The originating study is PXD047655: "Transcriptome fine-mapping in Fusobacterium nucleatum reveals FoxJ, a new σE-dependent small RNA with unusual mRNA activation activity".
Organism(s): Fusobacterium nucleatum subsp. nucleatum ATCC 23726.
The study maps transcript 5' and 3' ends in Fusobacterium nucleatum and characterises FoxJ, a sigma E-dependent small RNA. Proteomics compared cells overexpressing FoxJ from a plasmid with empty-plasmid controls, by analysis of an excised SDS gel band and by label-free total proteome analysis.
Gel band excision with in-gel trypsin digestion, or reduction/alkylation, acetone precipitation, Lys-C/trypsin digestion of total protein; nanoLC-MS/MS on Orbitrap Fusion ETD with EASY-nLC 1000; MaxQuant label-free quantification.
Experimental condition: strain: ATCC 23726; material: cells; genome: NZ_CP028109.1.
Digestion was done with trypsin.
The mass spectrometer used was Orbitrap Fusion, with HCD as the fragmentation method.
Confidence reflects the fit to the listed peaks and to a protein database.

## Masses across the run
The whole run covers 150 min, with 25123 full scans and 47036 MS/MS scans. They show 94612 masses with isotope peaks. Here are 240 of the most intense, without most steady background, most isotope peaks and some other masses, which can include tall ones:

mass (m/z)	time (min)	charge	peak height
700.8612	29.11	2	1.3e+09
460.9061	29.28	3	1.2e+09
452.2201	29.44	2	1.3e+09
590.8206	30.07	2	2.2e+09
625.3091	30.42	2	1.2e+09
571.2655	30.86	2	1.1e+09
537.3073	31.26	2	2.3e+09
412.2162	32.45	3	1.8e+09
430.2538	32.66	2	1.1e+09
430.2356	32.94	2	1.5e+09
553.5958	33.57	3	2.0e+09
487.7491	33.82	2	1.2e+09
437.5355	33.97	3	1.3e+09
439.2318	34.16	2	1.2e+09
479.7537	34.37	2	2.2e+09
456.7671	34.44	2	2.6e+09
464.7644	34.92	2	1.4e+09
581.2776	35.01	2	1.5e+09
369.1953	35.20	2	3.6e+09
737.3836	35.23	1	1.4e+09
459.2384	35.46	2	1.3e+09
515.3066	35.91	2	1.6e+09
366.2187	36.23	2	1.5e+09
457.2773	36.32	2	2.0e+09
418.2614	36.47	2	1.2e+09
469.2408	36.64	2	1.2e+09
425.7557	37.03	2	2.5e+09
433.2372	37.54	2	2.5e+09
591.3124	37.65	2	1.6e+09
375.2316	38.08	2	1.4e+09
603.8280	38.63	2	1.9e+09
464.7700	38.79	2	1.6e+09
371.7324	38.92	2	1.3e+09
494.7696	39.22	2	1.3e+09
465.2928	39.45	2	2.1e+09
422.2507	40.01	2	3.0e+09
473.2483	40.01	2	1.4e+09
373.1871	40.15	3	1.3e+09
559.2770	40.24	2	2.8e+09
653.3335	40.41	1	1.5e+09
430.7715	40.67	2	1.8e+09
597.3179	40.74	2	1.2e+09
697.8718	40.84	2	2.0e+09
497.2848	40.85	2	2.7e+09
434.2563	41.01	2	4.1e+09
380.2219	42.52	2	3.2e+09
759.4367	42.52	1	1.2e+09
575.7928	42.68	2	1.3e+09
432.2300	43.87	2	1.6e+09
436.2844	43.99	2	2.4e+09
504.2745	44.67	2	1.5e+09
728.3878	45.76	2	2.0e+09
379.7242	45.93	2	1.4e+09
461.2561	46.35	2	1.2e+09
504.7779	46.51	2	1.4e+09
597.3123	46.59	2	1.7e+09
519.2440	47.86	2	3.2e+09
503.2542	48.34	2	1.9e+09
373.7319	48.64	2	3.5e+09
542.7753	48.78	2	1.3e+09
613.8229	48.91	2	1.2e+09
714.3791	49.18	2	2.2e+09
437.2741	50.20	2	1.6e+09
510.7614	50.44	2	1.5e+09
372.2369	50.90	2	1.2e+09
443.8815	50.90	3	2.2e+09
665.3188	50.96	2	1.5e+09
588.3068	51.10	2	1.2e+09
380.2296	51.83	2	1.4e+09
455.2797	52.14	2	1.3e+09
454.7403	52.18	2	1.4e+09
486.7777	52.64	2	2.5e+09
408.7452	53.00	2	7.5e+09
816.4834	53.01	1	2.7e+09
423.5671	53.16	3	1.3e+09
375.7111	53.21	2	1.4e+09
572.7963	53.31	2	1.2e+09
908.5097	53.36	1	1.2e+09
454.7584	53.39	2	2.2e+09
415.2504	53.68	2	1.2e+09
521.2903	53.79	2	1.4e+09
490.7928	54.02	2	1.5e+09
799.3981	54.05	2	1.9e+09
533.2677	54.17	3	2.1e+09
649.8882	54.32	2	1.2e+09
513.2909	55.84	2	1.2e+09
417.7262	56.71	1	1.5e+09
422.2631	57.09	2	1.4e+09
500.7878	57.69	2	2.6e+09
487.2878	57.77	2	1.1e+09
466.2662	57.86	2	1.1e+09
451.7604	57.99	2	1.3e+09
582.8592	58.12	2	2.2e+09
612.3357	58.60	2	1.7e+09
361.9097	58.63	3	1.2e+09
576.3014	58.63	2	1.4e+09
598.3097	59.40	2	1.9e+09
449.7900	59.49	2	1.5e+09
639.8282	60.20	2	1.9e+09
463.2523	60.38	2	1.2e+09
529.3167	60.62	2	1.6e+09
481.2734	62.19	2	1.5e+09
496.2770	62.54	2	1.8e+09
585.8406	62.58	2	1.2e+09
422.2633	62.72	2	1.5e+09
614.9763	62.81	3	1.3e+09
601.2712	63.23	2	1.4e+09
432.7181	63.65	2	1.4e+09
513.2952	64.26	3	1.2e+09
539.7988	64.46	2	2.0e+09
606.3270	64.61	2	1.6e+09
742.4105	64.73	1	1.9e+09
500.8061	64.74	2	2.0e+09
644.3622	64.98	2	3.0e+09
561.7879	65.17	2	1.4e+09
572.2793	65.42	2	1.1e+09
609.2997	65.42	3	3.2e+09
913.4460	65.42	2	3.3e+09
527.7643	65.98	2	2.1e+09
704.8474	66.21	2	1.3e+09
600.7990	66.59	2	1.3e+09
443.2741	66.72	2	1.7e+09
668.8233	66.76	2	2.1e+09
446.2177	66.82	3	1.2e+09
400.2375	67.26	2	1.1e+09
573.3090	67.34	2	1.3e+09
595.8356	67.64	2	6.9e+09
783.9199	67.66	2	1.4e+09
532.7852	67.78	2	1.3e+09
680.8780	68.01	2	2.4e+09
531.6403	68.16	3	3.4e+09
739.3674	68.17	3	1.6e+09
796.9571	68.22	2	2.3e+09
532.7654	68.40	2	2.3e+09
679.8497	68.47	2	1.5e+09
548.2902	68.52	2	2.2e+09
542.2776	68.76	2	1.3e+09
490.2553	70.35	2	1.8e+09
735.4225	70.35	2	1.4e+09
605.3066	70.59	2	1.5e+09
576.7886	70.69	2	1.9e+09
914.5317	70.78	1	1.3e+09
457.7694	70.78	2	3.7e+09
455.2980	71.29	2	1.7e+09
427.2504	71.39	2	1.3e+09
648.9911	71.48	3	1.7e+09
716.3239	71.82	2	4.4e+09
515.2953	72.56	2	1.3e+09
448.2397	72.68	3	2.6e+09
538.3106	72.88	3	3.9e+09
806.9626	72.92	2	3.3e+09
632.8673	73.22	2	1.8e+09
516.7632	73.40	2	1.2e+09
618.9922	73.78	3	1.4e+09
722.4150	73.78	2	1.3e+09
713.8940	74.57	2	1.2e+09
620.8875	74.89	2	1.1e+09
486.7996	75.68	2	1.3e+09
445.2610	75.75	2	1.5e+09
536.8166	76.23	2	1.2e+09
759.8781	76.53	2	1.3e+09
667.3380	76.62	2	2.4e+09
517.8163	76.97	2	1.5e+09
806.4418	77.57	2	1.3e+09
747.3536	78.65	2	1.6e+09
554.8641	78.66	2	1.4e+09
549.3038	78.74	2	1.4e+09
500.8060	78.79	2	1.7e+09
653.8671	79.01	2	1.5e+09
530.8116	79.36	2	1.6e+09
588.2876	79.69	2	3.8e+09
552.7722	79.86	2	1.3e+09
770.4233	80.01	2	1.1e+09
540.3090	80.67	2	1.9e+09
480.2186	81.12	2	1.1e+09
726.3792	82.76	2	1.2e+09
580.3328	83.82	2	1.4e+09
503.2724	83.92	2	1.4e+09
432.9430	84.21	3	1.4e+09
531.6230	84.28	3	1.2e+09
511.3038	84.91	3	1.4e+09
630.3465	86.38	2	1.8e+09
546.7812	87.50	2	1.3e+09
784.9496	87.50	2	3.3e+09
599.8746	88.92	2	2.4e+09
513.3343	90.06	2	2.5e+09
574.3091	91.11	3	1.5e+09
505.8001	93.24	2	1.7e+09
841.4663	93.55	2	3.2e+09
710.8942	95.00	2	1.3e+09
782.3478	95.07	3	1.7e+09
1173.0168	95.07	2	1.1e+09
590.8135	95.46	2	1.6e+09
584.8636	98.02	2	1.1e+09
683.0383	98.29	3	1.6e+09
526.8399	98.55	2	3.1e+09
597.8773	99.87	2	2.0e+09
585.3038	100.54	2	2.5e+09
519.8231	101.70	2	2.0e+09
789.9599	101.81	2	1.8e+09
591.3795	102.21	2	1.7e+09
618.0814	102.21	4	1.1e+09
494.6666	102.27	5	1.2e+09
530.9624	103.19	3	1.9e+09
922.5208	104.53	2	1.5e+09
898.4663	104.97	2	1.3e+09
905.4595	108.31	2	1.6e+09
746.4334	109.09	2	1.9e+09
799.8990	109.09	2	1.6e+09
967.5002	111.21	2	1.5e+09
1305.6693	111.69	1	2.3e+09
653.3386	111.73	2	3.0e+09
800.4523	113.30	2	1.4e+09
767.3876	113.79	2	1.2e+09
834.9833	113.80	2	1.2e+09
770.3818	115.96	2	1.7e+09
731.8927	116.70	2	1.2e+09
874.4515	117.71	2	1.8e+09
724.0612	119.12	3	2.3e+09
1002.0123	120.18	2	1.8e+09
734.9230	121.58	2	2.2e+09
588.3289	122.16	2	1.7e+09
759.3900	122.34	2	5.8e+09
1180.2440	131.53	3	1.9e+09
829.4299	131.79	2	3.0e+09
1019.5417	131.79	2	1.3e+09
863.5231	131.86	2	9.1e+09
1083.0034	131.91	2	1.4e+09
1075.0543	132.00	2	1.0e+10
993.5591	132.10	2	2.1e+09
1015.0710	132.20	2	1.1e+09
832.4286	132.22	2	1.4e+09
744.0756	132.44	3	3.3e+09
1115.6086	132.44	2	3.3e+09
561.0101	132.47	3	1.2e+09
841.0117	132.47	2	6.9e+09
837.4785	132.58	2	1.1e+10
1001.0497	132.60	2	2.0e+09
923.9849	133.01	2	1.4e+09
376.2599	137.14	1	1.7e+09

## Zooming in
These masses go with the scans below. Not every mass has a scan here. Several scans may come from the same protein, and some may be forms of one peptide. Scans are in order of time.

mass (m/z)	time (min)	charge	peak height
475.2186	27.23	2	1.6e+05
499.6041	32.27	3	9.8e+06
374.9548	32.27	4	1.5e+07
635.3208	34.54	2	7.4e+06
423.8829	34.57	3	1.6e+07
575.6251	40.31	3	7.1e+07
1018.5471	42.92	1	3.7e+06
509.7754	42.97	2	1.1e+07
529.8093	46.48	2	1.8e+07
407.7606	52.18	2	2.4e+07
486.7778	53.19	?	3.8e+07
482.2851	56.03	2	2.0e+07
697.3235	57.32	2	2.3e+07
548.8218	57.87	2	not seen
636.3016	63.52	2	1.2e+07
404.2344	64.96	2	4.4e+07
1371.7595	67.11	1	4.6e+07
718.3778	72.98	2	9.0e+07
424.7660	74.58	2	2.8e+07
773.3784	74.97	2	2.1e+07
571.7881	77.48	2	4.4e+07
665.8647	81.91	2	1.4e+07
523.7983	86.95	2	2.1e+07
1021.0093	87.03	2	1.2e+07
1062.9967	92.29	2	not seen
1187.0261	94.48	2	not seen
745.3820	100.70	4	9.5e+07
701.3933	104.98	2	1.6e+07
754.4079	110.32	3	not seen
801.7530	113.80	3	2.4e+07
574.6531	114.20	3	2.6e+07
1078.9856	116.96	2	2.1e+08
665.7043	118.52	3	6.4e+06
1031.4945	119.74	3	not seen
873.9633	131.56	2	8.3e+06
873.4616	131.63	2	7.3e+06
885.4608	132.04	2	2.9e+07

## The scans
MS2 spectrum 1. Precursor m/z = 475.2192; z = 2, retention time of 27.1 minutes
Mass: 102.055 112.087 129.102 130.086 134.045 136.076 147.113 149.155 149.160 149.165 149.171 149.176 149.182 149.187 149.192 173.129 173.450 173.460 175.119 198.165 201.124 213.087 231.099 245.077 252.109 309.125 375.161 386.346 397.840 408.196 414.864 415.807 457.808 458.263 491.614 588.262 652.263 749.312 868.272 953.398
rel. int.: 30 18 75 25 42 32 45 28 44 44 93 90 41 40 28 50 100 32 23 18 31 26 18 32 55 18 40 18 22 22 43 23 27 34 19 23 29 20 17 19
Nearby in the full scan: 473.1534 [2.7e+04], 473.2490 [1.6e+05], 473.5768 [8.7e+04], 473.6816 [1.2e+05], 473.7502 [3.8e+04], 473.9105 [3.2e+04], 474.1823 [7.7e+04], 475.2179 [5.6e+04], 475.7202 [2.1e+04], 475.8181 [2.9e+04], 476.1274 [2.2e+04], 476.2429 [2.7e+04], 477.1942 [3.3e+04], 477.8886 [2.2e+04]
Ions assigned: E immonium 102.055; y1-H2O 129.102; y1-NH3 130.086; y1 147.113; a2 173.129; b2 201.124; y6++ 375.161; y3 408.196; y5-CH4SO 588.262; y5 652.263; y6 749.312
Proposed peptide: ISPDEM[+15.9949]NK
Confidence: 98%

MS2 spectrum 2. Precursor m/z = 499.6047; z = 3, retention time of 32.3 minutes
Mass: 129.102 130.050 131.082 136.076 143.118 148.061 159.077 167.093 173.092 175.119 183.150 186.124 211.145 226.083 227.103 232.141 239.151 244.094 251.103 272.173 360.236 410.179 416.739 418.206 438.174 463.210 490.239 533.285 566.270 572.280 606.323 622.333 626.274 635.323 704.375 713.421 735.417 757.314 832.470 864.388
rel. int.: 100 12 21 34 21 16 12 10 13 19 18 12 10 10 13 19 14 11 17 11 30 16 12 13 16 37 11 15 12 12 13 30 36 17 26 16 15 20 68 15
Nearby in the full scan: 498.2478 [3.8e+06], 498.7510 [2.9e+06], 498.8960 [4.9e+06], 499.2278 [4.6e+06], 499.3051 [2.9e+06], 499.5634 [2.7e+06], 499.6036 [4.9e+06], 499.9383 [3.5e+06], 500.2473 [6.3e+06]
Ions assigned: y1-H2O 129.102; b2-NH3 211.145; y3 360.236; y7++ 416.739; NEGH internal 438.174; y5 622.333; y11++ 635.323; y6 735.417; y7 832.470
Proposed peptide: VKNEGHPLFDGRK
Confidence: 90%

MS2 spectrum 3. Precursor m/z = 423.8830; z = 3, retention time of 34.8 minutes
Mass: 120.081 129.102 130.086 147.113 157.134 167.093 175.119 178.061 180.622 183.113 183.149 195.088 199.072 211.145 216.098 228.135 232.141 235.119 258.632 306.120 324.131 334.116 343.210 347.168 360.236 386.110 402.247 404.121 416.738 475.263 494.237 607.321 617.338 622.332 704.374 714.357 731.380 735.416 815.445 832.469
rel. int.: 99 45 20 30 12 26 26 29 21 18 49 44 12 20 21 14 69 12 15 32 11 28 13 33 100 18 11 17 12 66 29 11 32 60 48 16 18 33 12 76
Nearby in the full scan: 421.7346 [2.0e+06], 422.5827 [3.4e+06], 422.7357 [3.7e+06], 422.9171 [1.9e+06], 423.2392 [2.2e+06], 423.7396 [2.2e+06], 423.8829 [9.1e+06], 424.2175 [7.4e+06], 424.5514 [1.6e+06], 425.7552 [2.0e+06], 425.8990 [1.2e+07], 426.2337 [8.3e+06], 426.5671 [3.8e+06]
Relative to scan 2, the neutral mass is about 227.17 Da lighter. Shared peaks include that scan's y3, y5, y6, y7 and y7++.
Ions assigned: F immonium 120.081; y1-H2O 129.102; y1-NH3 130.086; y1 147.113; GH-CO internal 167.093; y3++ 180.622; PL-CO internal 183.149; GH internal 195.088; PL internal 211.145; a2 216.098; HP internal 235.119; EGH-H2O internal 306.120; EGH internal 324.131; y3-NH3 343.210; y3 360.236; y7++ 416.738; y4 475.263; y5 622.332; y6 735.416; y7-NH3 815.445; y7 832.469
Proposed peptide: NEGHPLFDGRK
Confidence: 99%

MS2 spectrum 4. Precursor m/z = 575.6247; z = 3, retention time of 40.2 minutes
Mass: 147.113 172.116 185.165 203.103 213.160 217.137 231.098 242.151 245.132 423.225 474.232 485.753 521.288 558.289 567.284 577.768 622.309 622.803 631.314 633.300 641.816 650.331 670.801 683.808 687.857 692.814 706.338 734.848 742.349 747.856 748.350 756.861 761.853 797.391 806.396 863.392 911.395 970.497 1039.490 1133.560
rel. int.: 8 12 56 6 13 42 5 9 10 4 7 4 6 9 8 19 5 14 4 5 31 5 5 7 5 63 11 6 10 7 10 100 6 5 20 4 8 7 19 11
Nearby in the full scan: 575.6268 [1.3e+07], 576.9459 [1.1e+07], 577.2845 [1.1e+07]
Ions assigned: y1 147.113; a2 185.165; TE-CO internal 203.103; b2 213.160; TE internal 231.098; TESR internal 474.232; y4 521.288; y5-NH3 633.300; y10++ 641.816; y5 650.331; y11++ 706.338; y12-H2O++ 747.856; y12-NH3++ 748.350; y12++ 756.861; y13-H2O++ 797.391; y13++ 806.396; y8 1039.490
Proposed peptide: LVTESRPYEESMRK
Confidence: 99%

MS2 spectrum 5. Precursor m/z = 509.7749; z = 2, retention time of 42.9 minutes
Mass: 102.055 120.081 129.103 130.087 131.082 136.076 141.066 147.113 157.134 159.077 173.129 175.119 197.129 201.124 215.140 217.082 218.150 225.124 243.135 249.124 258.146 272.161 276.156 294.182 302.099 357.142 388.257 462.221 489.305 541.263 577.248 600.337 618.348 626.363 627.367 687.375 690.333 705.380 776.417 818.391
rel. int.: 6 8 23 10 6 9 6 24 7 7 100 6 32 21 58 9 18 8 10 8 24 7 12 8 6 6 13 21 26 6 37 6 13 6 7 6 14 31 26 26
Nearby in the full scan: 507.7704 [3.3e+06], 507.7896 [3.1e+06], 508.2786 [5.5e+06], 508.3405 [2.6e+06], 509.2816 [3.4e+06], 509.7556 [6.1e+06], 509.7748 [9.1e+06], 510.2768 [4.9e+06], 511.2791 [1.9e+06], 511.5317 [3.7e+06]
Ions assigned: a1 102.055; y1-H2O 129.103; y1-NH3 130.087; AS-CO internal 131.082; AS-H2O internal 141.066; y1 147.113; AS internal 159.077; y2-NH3 201.124; a2 215.140; SE internal 217.082; y2 218.150; b2-H2O 225.124; b2 243.135; LAS internal 272.161; y4 388.257; y5 489.305; y6-H2O 600.337; y6 618.348; y7-H2O 687.375; y7 705.380; y8 776.417
Proposed peptide: ELASETGLAK
Confidence: 99%

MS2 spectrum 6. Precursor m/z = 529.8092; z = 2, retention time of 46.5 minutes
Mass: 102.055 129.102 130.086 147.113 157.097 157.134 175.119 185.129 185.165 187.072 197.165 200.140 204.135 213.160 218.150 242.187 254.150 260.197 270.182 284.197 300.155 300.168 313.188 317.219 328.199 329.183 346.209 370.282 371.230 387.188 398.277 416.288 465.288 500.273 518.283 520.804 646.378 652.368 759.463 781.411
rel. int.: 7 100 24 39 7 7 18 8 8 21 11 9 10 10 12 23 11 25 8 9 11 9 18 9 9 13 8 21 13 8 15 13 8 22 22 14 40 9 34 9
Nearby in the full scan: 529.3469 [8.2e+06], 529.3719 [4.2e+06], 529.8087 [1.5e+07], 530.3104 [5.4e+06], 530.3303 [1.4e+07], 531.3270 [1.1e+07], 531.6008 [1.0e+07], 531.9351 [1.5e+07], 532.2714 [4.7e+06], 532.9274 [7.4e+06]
Ions assigned: a1 102.055; y1-H2O 129.102; y1-NH3 130.086; y1 147.113; b2 187.072; y2-H2O 242.187; y2 260.197; GII internal 284.197; b3 300.155; y3-H2O 371.230; KEE internal 387.188; y8++ 465.288; y4-H2O 500.273; y4 518.283; precursor-H2O++ 520.804; y5 646.378; b6-H2O 652.368; y6 759.463; b7-H2O 781.411
Proposed peptide: EGIIKEELK
Confidence: 99%

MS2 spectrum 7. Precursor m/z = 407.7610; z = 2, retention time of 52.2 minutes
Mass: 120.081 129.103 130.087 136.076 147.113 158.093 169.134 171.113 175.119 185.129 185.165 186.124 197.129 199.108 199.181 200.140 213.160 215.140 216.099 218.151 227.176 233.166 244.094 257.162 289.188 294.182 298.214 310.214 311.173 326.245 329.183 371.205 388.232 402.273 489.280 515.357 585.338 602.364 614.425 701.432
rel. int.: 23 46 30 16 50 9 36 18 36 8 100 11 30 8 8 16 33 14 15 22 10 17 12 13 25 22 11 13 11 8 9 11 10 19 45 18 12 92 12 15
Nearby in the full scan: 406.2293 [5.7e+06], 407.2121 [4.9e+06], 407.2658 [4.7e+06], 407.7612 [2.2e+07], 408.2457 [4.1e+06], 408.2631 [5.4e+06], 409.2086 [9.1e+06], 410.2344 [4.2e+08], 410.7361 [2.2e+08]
Ions assigned: y1-NH3 158.093; y1 175.119; a2 185.165; IT-H2O internal 197.129; b2 213.160; IT internal 215.140; TN internal 216.099; y2-NH3 257.162; ITN-H2O internal 311.173; b3 326.245; ITN internal 329.183; y3-NH3 371.205; y3 388.232; y4 489.280; y5-NH3 585.338; y5 602.364; y6 701.432
Proposed peptide: LVITNVR
Confidence: 99%
Looks chimeric with: TPVILAAK (2+, m/z 406.77): y1 147.113; b2 199.108; y2 218.151; y3 289.188; y4 402.273; y5 515.357; y6 614.425

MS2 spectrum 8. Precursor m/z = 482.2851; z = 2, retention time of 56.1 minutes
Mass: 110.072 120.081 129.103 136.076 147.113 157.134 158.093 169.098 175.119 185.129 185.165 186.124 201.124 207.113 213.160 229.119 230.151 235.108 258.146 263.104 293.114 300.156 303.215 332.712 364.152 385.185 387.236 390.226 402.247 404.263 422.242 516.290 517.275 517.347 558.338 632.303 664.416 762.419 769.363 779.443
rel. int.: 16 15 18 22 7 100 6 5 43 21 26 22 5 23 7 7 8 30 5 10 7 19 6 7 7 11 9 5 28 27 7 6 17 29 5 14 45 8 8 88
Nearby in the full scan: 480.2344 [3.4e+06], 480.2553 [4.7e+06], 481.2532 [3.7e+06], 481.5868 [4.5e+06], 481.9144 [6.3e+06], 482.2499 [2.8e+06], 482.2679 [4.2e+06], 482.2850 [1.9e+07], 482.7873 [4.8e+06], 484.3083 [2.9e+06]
Ions assigned: F immonium 120.081; a2 157.134; y1-NH3 158.093; y1 175.119; b2 185.129; ID-CO internal 201.124; ID internal 229.119; TK internal 230.151; DF-CO internal 235.108; DF internal 263.104; b3 300.156; y2 303.215; y5++ 332.712; y3-NH3 387.236; y6++ 390.226; y3 404.263; y4 517.347; y5 664.416; y6-NH3 762.419; y6 779.443
Proposed peptide: AIDFITKR
Confidence: 99%

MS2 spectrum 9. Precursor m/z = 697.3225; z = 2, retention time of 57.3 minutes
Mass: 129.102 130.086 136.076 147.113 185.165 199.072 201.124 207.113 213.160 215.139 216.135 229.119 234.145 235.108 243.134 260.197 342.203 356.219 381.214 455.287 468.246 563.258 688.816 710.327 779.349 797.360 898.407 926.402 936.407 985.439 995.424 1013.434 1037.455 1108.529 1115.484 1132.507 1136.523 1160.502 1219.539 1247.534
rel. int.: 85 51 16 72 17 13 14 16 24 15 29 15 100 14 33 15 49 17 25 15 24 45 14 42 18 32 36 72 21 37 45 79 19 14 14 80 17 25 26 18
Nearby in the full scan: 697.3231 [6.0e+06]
Ions assigned: y1-H2O 129.102; y1-NH3 130.086; Y immonium 136.076; y1 147.113; FS-CO internal 207.113; y2-H2O 216.135; y2 234.145; FS internal 235.108; y3 381.214; y4 468.246; b4 563.258; precursor-NH3++ 688.816; b5 710.327; b6-H2O 779.349; b6 797.360; a7 898.407; b7 926.402; a8 985.439; b8-H2O 995.424; b8 1013.434; a9 1132.507; b9 1160.502; y10-H2O 1219.539; b10 1247.534
Proposed peptide: RNYEFSESFSK
Confidence: 99%

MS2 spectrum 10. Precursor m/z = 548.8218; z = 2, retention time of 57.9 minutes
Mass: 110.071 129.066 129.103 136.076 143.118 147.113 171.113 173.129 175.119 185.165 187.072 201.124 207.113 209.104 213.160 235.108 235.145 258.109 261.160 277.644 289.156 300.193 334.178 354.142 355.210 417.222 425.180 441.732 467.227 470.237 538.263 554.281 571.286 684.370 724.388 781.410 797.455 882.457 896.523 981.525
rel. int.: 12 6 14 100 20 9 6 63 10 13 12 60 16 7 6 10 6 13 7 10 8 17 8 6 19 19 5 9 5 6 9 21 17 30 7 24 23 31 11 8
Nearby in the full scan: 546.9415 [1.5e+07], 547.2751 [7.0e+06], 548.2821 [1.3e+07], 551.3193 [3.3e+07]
Ions assigned: H immonium 110.071; y1-H2O 129.103; y1 147.113; a2 173.129; b2 201.124; b3 300.193; y6-NH3++ 334.178; TDH internal 354.142; y3 355.210; TDHA internal 425.180; LTDH internal 467.227; y4 470.237; y5 571.286; y6 684.370; y7 797.455; y8 896.523
Proposed peptide: SLVILTDHAK
Confidence: 99%
Looks chimeric with: GLYAAGEVTGGIHGANR (3+, m/z 548.28): b2 171.113; y1 175.119; y4 417.222; y5 554.281; y7 724.388; y8 781.410; y9 882.457; y10 981.525

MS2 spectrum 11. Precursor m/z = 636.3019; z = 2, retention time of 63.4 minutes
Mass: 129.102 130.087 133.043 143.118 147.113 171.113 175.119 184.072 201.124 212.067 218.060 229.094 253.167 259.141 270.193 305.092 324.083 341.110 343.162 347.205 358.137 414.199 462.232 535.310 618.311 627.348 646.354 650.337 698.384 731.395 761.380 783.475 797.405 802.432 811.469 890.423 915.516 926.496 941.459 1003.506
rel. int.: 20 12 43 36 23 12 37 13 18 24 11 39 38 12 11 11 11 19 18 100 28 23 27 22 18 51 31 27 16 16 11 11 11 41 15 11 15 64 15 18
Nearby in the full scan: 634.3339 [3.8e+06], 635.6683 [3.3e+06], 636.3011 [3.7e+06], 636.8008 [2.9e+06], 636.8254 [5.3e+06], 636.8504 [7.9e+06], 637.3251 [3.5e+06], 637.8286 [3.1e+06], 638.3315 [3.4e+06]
Ions assigned: y1-H2O 129.102; y1-NH3 130.087; C(cam) immonium 133.043; a2 143.118; y1 147.113; b2 171.113; y9-H2O++ 462.232; y5 535.310; y6 650.337; y7 797.405; y9 941.459
Proposed peptide: GLC[+57.0215]GSFN[+0.9840]SSTLK
Confidence: 99%

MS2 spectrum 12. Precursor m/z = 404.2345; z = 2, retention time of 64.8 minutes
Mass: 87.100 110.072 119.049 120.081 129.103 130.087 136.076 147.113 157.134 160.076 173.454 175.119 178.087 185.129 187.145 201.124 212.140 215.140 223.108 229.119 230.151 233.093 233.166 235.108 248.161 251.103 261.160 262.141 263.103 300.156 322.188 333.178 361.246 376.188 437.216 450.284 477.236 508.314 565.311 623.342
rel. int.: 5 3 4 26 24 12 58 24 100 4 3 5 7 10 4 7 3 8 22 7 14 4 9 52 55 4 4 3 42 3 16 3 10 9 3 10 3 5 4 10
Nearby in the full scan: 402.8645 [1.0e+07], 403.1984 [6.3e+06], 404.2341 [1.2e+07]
Relative to scan 8, the neutral mass is about 156.10 Da lighter. The peaks in common include scan 8's b2 and b3. Moved by the same mass: scan 8's y2 to 147.113 (y1 here), y3 to 248.161 (y2 here), y4 to 361.246 (y3 here), y5 to 508.314 (y4 here), y6 to 623.342 (y5 here).
Ions assigned: F immonium 120.081; y1-H2O 129.103; y1-NH3 130.087; y1 147.113; a2 157.134; b2 185.129; IT-CO internal 187.145; ID-CO internal 201.124; IT internal 215.140; ID internal 229.119; y2-H2O 230.151; FI-CO internal 233.166; DF-CO internal 235.108; y2 248.161; FI internal 261.160; DF internal 263.103; b3 300.156; y3 361.246; IDF internal 376.188; DFIT internal 477.236; y4 508.314; y5 623.342
Proposed peptide: AIDFITK
Confidence: 99%

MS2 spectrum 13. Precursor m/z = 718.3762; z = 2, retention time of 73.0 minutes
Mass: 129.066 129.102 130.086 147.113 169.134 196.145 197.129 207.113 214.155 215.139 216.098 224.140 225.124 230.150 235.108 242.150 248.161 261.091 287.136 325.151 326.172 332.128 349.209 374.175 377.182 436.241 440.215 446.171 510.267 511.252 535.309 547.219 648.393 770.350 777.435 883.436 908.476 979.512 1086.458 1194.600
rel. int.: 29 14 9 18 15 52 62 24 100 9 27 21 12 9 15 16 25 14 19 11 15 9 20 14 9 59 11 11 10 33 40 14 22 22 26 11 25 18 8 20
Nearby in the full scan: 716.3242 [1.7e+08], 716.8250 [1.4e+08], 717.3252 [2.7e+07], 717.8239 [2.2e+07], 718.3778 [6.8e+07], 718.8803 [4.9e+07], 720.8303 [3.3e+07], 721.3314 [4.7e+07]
Ions assigned: y1-H2O 129.102; y1-NH3 130.086; y1 147.113; IT-H2O internal 197.129; a2 214.155; IT internal 215.139; TN internal 216.098; b2-H2O 224.140; b2-NH3 225.124; y2-H2O 230.150; b2 242.150; y2 248.161; ME internal 261.091; TNA internal 287.136; b3-NH3 326.172; AME internal 332.128; y3 349.209; MEI internal 374.175; y4 436.241; b4-NH3 440.215; NAME internal 446.171; b5-H2O 510.267; b5-NH3 511.252; y5 535.309; y6 648.393; b7-H2O 770.350; y7 777.435; b8-H2O 883.436; y8 908.476; y9 979.512; y11 1194.600
Proposed peptide: QITNAMEIVSTTK
Confidence: 99%

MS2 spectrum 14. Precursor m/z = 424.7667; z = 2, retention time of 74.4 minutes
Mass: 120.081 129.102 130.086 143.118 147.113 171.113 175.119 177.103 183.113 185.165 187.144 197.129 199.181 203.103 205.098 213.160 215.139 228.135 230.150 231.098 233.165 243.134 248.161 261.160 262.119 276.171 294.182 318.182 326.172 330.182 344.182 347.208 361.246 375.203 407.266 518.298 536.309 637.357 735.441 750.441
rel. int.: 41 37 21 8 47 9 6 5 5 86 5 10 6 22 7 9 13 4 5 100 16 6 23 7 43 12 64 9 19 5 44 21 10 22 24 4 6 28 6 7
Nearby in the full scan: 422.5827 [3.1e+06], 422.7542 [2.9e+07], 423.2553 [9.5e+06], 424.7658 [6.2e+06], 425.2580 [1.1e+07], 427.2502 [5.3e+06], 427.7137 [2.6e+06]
Ions assigned: F immonium 120.081; y1-H2O 129.102; y1-NH3 130.086; a2 143.118; y1 147.113; b2 171.113; b3 228.135; y2-H2O 230.150; y2 248.161; GGF internal 262.119; GFL internal 318.182; a4 347.208; y3 361.246; b4 375.203; y7 735.441
Proposed peptide: LGGFLITK
Confidence: 99%

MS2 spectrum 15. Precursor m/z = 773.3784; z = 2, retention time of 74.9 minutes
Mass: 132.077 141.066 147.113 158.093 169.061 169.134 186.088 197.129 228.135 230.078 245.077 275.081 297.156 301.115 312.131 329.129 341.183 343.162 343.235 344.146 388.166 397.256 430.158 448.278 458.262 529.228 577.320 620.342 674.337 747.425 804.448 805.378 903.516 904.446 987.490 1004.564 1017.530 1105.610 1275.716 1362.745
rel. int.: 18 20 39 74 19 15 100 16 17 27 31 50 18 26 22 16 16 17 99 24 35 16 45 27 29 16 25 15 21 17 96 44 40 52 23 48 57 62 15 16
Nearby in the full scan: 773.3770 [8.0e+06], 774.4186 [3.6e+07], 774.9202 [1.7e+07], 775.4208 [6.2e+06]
Ions assigned: y1 147.113; a2 158.093; b2-NH3 169.061; PV-CO internal 169.134; b2 186.088; PV internal 197.129; DE internal 245.077; b3 301.115; y3 343.235; DEV internal 344.146; b4 430.158; y4 458.262; b5 529.228; y6 674.337; y7 805.378; y8 904.446; y9 1017.530
Proposed peptide: NADEVIVMTDDPVK
Confidence: 99%

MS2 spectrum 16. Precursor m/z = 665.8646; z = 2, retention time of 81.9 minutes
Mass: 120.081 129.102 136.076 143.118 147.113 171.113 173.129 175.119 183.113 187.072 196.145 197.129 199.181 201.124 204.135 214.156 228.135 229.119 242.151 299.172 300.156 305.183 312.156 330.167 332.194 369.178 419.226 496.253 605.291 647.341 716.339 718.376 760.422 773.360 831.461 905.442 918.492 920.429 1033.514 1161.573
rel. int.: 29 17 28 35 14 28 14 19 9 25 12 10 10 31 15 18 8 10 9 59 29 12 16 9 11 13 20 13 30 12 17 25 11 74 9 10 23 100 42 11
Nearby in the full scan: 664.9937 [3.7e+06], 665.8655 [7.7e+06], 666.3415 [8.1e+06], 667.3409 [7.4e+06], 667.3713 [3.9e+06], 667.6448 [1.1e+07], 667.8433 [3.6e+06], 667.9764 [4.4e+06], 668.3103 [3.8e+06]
Ions assigned: y1-H2O 129.102; y1 147.113; b2 187.072; y2 204.135; b3 300.156; y4 332.194; y5 419.226; y7 605.291; y8 718.376; y9 831.461; y10 918.492
Proposed peptide: GEIISIIGESGAGK
Confidence: 99%

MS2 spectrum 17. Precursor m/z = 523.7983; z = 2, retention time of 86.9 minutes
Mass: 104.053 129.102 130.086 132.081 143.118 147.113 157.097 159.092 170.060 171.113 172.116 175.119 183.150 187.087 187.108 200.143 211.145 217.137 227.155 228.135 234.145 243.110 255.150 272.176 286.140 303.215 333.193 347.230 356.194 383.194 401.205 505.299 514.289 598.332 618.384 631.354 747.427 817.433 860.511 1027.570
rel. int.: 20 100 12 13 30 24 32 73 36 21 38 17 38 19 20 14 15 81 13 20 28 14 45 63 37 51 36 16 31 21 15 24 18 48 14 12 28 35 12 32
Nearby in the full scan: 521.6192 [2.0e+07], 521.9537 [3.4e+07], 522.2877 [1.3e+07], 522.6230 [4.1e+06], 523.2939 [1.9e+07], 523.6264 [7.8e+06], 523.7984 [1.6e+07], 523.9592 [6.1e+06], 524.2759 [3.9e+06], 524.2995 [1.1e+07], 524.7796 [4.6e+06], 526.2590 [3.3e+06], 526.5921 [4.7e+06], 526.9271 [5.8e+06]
Ions assigned: y1-H2O 129.102; y1-NH3 130.086; y1 147.113; W immonium 159.092; y2 234.145; a2 272.176; y3 347.230; EISA internal 401.205; y5 505.299; y6 618.384; y7 747.427; y8 860.511
Proposed peptide: WIEISALSK
Confidence: 99%

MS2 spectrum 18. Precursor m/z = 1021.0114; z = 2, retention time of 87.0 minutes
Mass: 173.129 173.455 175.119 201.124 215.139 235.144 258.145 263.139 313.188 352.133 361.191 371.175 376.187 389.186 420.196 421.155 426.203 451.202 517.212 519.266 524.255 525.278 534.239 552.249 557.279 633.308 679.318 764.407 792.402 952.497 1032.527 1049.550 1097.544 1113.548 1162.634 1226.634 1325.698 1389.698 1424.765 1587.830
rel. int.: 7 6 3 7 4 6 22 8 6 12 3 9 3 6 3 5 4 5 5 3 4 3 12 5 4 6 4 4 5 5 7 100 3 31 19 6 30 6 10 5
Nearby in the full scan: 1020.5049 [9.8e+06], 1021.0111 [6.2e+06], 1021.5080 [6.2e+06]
Ions assigned: none made
Proposed peptide: not identified
Some peaks fit a peptide that may have been co-isolated: SIGMYVYLPGNTTHAIM[+15.9949]R (2+, m/z 1020.51): y1 175.119; b2 201.124; b3 258.145; b4 389.186; b5 552.249; y10 1113.548; y11 1226.634; y12 1389.698

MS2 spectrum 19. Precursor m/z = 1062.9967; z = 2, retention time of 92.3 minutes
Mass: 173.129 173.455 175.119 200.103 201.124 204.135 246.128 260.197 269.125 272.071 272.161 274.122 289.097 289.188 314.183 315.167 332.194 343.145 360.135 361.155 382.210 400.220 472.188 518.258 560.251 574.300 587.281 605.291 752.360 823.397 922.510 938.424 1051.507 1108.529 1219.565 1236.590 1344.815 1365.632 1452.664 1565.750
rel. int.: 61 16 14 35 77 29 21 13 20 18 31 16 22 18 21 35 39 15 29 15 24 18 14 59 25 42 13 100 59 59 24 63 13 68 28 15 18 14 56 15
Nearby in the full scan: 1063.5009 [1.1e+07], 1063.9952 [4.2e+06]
Ions assigned: a2 173.129; AQ internal 200.103; b2 201.124; y2 204.135; C[+57.0215]I-CO internal 246.128; b3 272.161; C[+57.0215]I internal 274.122; QC[+57.0215] internal 289.097; y3-H2O 314.183; y3-NH3 315.167; y3 332.194; C[+57.0215]IS-H2O internal 343.145; AQC[+57.0215] internal 360.135; C[+57.0215]IS internal 361.155; b4-H2O 382.210; b4 400.220; y5 518.258; b5 560.251; y6-H2O 587.281; y6 605.291; y7 752.360; y8 823.397; y9 938.424; y10 1051.507; y11 1108.529; y12-NH3 1219.565; y12 1236.590; y13 1365.632; y14 1452.664; y15 1565.750
Proposed peptide: SLAQC[+57.0215]ISEQGIDAFSGEQGK
Confidence: 99%

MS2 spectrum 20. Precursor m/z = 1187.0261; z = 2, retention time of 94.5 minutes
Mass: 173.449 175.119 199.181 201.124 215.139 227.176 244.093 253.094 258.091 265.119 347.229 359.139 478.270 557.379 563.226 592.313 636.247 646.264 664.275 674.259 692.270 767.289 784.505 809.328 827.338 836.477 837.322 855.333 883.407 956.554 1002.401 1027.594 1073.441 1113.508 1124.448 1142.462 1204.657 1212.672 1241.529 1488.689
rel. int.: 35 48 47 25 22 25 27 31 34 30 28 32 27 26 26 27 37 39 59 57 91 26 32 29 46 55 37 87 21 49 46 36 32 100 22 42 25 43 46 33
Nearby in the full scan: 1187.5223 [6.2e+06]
Ions assigned: none made
Proposed peptide: no peptide assigned

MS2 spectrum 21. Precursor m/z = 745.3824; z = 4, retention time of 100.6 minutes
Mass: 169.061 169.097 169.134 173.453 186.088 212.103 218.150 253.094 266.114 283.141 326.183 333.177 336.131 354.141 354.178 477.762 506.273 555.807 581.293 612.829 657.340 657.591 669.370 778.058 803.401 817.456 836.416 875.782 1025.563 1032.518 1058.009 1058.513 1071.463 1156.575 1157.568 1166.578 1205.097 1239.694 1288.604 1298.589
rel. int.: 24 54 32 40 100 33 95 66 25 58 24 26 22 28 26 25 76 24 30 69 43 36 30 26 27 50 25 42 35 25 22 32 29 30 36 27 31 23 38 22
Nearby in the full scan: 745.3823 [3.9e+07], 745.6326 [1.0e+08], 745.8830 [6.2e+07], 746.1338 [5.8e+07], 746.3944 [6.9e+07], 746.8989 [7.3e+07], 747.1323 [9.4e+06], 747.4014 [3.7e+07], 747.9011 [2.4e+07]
Ions assigned: none made
Proposed peptide: none found

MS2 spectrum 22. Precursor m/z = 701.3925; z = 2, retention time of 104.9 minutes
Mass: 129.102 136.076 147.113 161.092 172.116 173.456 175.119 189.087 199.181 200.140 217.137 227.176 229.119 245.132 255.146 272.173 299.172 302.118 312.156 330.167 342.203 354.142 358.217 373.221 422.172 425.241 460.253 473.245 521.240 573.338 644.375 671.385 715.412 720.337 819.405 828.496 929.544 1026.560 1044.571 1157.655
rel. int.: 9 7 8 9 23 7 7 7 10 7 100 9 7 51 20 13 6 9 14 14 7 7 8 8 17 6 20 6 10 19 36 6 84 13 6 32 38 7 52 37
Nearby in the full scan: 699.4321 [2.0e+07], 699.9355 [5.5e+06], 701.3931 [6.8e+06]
Ions assigned: y1 175.119; LL-CO internal 199.181; a2 217.137; LL internal 227.176; LD internal 229.119; b2 245.132; y2-NH3 255.146; y2 272.173; LDT-H2O internal 312.156; LDT internal 330.167; LLD internal 342.203; b3 358.217; y3 373.221; y4 460.253; b4 473.245; y5 573.338; y6 644.375; y7 715.412; y8 828.496; y9 929.544; y10-H2O 1026.560; y10 1044.571; y11 1157.655
Proposed peptide: MLLDTIAAISTPR
Confidence: 99%
Looks chimeric with: TSMLLITHDLGVVAQVC[+57.0215]DK (3+, m/z 700.70): y1 147.113; b2 189.087; y3 422.172; y4 521.240; y6 720.337; y7 819.405

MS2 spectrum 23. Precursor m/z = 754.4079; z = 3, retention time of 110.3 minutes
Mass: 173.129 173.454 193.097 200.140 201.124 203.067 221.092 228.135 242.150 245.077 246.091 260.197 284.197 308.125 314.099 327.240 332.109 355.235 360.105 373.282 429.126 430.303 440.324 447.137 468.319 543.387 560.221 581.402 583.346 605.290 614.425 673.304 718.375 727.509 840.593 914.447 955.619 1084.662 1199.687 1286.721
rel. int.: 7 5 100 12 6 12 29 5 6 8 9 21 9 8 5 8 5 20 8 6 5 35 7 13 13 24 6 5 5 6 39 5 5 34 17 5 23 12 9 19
Ions assigned: a2 200.140; b2 228.135; y7 605.290; y8 718.375
Proposed peptide: NISFNINKGEIISIIGESGAGK
Confidence: 60%
Looks chimeric with: GYSDEDLLALGLIK (2+, m/z 753.91): b2 221.092; y2 260.197; b3 308.125; y3 373.282; y4 430.303; y5 543.387; y6 614.425; y7 727.509; y8 840.593; y9 955.619; y10 1084.662; y11 1199.687; y12 1286.721

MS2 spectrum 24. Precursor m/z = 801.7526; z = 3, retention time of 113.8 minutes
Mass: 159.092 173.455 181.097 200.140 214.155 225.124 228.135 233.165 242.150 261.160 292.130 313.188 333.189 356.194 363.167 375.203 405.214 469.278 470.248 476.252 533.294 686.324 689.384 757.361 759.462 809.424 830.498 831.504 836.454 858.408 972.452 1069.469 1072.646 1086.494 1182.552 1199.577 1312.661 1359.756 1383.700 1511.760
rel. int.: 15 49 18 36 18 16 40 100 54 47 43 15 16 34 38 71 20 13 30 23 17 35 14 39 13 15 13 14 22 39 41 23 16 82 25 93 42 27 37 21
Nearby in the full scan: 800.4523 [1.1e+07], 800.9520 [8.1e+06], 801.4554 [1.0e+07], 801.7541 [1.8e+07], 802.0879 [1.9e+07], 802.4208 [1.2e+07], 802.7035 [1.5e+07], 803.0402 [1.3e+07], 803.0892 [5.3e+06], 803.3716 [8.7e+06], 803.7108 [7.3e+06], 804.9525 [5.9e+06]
Ions assigned: IN-CO internal 200.140; LQ-CO internal 214.155; IN internal 228.135; a2 233.165; LQ internal 242.150; b2 261.160; YQ internal 292.130; QAI internal 313.188; y3 333.189; NLQ internal 356.194; YQA internal 363.167; b3 375.203; QIY internal 405.214; INLQ internal 469.278; y4 470.248; IYQA internal 476.252; y6 686.324; y7 757.361; y8 858.408; y9 972.452; y10-NH3 1069.469; y10 1086.494; y11-NH3 1182.552; y11 1199.577; y12 1312.661; y13 1383.700; y14 1511.760
Proposed peptide: FINLQIYQAILNNTASEHSAR
Confidence: 99%

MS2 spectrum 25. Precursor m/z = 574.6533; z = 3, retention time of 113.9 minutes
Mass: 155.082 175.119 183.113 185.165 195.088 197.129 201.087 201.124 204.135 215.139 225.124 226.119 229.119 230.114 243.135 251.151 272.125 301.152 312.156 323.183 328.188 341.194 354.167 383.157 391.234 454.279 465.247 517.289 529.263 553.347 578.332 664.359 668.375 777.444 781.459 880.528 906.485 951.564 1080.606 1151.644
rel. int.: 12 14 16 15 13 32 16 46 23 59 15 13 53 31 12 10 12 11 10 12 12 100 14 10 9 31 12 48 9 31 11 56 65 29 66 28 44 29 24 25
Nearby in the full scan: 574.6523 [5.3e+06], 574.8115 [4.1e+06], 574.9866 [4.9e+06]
Ions assigned: HG internal 195.088; LT-H2O internal 197.129; AE internal 201.087; a2 201.124; y2 204.135; LT internal 215.139; b2 229.119; TQ internal 230.114; IH internal 251.151; AEA internal 272.125; TQA internal 301.152; y3-H2O 323.183; VID internal 328.188; y3 341.194; y7++ 391.234; y4 454.279; DVIH internal 465.247; y5 553.347; y6 668.375; y7 781.459; y8 880.528; y9 951.564; y10 1080.606; y11 1151.644
Proposed peptide: IDLTQAEAVIDVIHGK
Confidence: 99%

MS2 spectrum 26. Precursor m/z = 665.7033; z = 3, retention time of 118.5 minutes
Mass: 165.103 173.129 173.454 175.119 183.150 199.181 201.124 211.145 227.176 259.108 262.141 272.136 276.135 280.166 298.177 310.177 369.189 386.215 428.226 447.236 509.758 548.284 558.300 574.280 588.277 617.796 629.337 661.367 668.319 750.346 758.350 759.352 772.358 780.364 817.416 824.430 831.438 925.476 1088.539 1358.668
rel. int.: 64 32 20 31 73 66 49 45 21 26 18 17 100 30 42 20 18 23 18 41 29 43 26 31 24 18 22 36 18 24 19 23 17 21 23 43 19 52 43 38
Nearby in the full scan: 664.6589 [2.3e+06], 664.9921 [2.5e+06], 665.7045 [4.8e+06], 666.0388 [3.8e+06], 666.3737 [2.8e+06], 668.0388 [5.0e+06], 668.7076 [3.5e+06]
Ions assigned: a2 199.181; b2 227.176; PLS-H2O internal 280.166; PLS internal 298.177; y2 310.177; y3 447.236; y4 548.284; y5 661.367; y6 824.430; y7 925.476; y8 1088.539; y12 1358.668
Proposed peptide: ILPLSIGGGVYTYLTHYK
Confidence: 99%

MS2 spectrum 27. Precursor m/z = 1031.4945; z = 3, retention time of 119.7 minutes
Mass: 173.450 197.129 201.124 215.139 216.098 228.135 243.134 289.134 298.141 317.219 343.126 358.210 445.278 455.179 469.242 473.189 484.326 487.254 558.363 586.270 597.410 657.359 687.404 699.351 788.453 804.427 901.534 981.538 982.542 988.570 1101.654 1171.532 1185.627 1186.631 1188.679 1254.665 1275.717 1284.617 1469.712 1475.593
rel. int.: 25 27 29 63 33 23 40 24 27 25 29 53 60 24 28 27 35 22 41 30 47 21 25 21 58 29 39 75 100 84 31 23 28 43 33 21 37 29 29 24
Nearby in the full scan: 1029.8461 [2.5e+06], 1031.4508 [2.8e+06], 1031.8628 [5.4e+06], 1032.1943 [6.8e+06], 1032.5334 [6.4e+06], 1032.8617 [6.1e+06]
Ions assigned: y6-NH3++ 289.134; b4-H2O 343.126; b24++ 1284.617; y13 1469.712
Proposed peptide: DSGTLFLDLGANSDSKPEFLNQFATMGSK as its M+2 isotope
Confidence: 25%
Other possibilities: DSGTLFLDLGAN[+0.9840]SDSKPEFLNQFATMGSK as its M+1 isotope 15%
Deamidation and a 13C precursor both add about 1 Da.

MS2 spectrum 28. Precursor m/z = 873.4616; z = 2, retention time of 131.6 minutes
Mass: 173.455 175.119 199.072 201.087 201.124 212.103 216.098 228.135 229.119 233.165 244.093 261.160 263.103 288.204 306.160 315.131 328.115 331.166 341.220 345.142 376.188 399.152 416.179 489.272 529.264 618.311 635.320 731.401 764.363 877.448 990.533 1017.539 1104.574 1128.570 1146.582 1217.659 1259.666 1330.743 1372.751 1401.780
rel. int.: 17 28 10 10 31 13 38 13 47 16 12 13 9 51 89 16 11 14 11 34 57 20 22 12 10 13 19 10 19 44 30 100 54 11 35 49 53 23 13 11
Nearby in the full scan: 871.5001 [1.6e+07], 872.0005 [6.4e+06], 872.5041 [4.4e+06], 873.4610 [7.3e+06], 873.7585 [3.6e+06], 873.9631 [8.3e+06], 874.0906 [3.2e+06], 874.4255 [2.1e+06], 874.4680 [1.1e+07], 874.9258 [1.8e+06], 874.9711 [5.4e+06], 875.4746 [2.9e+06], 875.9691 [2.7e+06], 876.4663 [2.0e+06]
Ions assigned: y1 175.119; b2-NH3 199.072; EA internal 201.087; ID-CO internal 201.124; b2 216.098; LN internal 228.135; ID internal 229.119; NE internal 244.093; y2 306.160; NEA internal 315.131; b3-NH3 328.115; LLN internal 341.220; b3 345.142; b4-NH3 399.152; b4 416.179; b5 529.264; y5 635.320; y6 764.363; y7 877.448; y8 990.533; y9 1104.574; y10 1217.659; y11 1330.743; y12 1401.780
Proposed peptide: TNEALLNIIETIDMR
Confidence: 99%

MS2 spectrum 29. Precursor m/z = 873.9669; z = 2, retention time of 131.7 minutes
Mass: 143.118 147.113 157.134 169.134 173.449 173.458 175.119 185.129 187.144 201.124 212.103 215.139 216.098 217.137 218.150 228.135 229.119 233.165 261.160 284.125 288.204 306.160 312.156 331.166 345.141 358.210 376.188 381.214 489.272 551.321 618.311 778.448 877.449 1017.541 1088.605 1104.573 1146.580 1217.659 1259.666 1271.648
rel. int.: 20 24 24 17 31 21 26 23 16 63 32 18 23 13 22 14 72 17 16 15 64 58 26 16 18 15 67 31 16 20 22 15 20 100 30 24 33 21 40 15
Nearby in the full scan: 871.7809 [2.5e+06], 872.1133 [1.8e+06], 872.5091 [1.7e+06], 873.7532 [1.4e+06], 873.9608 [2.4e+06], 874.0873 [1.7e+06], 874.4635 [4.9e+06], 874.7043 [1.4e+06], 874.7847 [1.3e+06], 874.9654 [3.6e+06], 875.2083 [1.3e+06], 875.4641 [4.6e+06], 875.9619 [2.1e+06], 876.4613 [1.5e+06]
Ions assigned: y1 175.119; b2 216.098; y2 306.160; b3 345.141; y7 877.449; y9 1104.573; y10 1217.659
Proposed peptide: TNEALLNIIETIDMR as its M+1 isotope
Confidence: 90%

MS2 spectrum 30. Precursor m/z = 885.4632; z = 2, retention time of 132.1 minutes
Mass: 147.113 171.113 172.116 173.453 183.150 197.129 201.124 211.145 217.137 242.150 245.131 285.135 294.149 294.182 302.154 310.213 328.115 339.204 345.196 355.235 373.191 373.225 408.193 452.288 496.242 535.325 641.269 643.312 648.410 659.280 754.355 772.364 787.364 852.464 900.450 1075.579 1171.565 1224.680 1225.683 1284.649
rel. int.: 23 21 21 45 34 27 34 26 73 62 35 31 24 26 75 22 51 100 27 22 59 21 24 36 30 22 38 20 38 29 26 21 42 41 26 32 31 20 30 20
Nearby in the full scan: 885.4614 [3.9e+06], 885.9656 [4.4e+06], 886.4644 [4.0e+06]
Ions assigned: y1 147.113; a2 217.137; IGA internal 242.150; b2 245.131; b3 302.154; a4 345.196; IGAI internal 355.235; b4 373.191; y4 496.242; y5 643.312; y7 787.364; b9-H2O 852.464; y8 900.450; y11 1171.565; y12 1284.649
Proposed peptide: MIGAIIGDVIGSFYEGK
Confidence: 99%

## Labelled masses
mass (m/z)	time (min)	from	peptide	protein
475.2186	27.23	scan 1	ISPDEM[+15.9949]NK	atpG
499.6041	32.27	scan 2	VKNEGHPLFDGRK	atpG
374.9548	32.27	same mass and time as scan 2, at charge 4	VKNEGHPLFDGRK	atpG
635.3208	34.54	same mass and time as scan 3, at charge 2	NEGHPLFDGRK	atpG
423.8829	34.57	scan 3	NEGHPLFDGRK	atpG
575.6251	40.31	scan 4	LVTESRPYEESMRK	atpG
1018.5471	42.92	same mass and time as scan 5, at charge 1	ELASETGLAK	Transcriptional regulator, MarR family (D5RDI1)
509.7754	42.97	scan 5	ELASETGLAK	Transcriptional regulator, MarR family (D5RDI1)
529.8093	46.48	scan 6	EGIIKEELK	plsX
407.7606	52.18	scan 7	LVITNVR	mnmE
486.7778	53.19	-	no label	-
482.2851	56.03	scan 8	AIDFITKR	atpG
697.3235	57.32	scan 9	RNYEFSESFSK	atpG
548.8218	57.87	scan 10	SLVILTDHAK	Transcriptional regulator, MarR family (D5RDI1)
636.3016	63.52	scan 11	GLC[+57.0215]GSFN[+0.9840]SSTLK	atpG
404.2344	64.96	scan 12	AIDFITK	atpG
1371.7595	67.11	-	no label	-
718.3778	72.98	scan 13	QITNAMEIVSTTK	atpG
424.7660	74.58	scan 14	LGGFLITK	Transcriptional regulator, MarR family (D5RDI1)
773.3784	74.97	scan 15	NADEVIVMTDDPVK	plsX
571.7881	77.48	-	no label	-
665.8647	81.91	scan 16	GEIISIIGESGAGK	phnC
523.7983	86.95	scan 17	WIEISALSK	mnmE
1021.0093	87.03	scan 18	no label	-
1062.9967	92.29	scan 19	SLAQC[+57.0215]ISEQGIDAFSGEQGK	Transcriptional regulator, MarR family (D5RDI1)
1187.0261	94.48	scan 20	no label	-
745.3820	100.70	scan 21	no label	-
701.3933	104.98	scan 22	MLLDTIAAISTPR	mnmE
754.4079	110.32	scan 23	NISFNINKGEIISIIGESGAGK (uncertain)	phnC, if the peptide is right
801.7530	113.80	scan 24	FINLQIYQAILNNTASEHSAR	atpG
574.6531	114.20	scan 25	IDLTQAEAVIDVIHGK	mnmE
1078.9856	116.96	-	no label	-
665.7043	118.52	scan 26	ILPLSIGGGVYTYLTHYK	Acyltransferase (D5RFF4)
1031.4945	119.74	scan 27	DSGTLFLDLGANSDSKPEFLNQFATMGSK as its M+2 isotope (only a guess)	plsX, if the peptide is right
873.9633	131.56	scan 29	TNEALLNIIETIDMR as its M+1 isotope	a variant or close relative of mnmE
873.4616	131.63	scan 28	TNEALLNIIETIDMR	a variant or close relative of mnmE
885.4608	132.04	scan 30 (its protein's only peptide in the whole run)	MIGAIIGDVIGSFYEGK	ADP-ribosylglycohydrolase (D5R9Y5) (rests on one peptide)

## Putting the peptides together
- Scans 1, 2, 3, 4, 8, 9, 11, 12, 13 and 24: 10 peptides of ATP synthase gamma chain (atpG, Q8RGE1). These scans cover residues 19-31, 38-51, 60-72, 87-98, 121-146 and 218-238 of its 282 residues.
- Scans 5, 10, 14 and 19: 4 peptides of Transcriptional regulator, MarR family (HMPREF0397_1266, D5RDI1). These scans cover residues 4-11, 19-38, 53-62 and 90-99 of its 160 residues.
- Scans 6 and 15: 2 peptides of Phosphate acyltransferase (plsX, Q8RGX8). These scans cover residues 39-47 and 60-73 of its 332 residues. Scan 27 may belong here too.
- Scans 7, 17, 22, 25, 28 and 29: 5 peptides of tRNA modification GTPase MnmE (mnmE, Q8RHA2) or of its close relatives.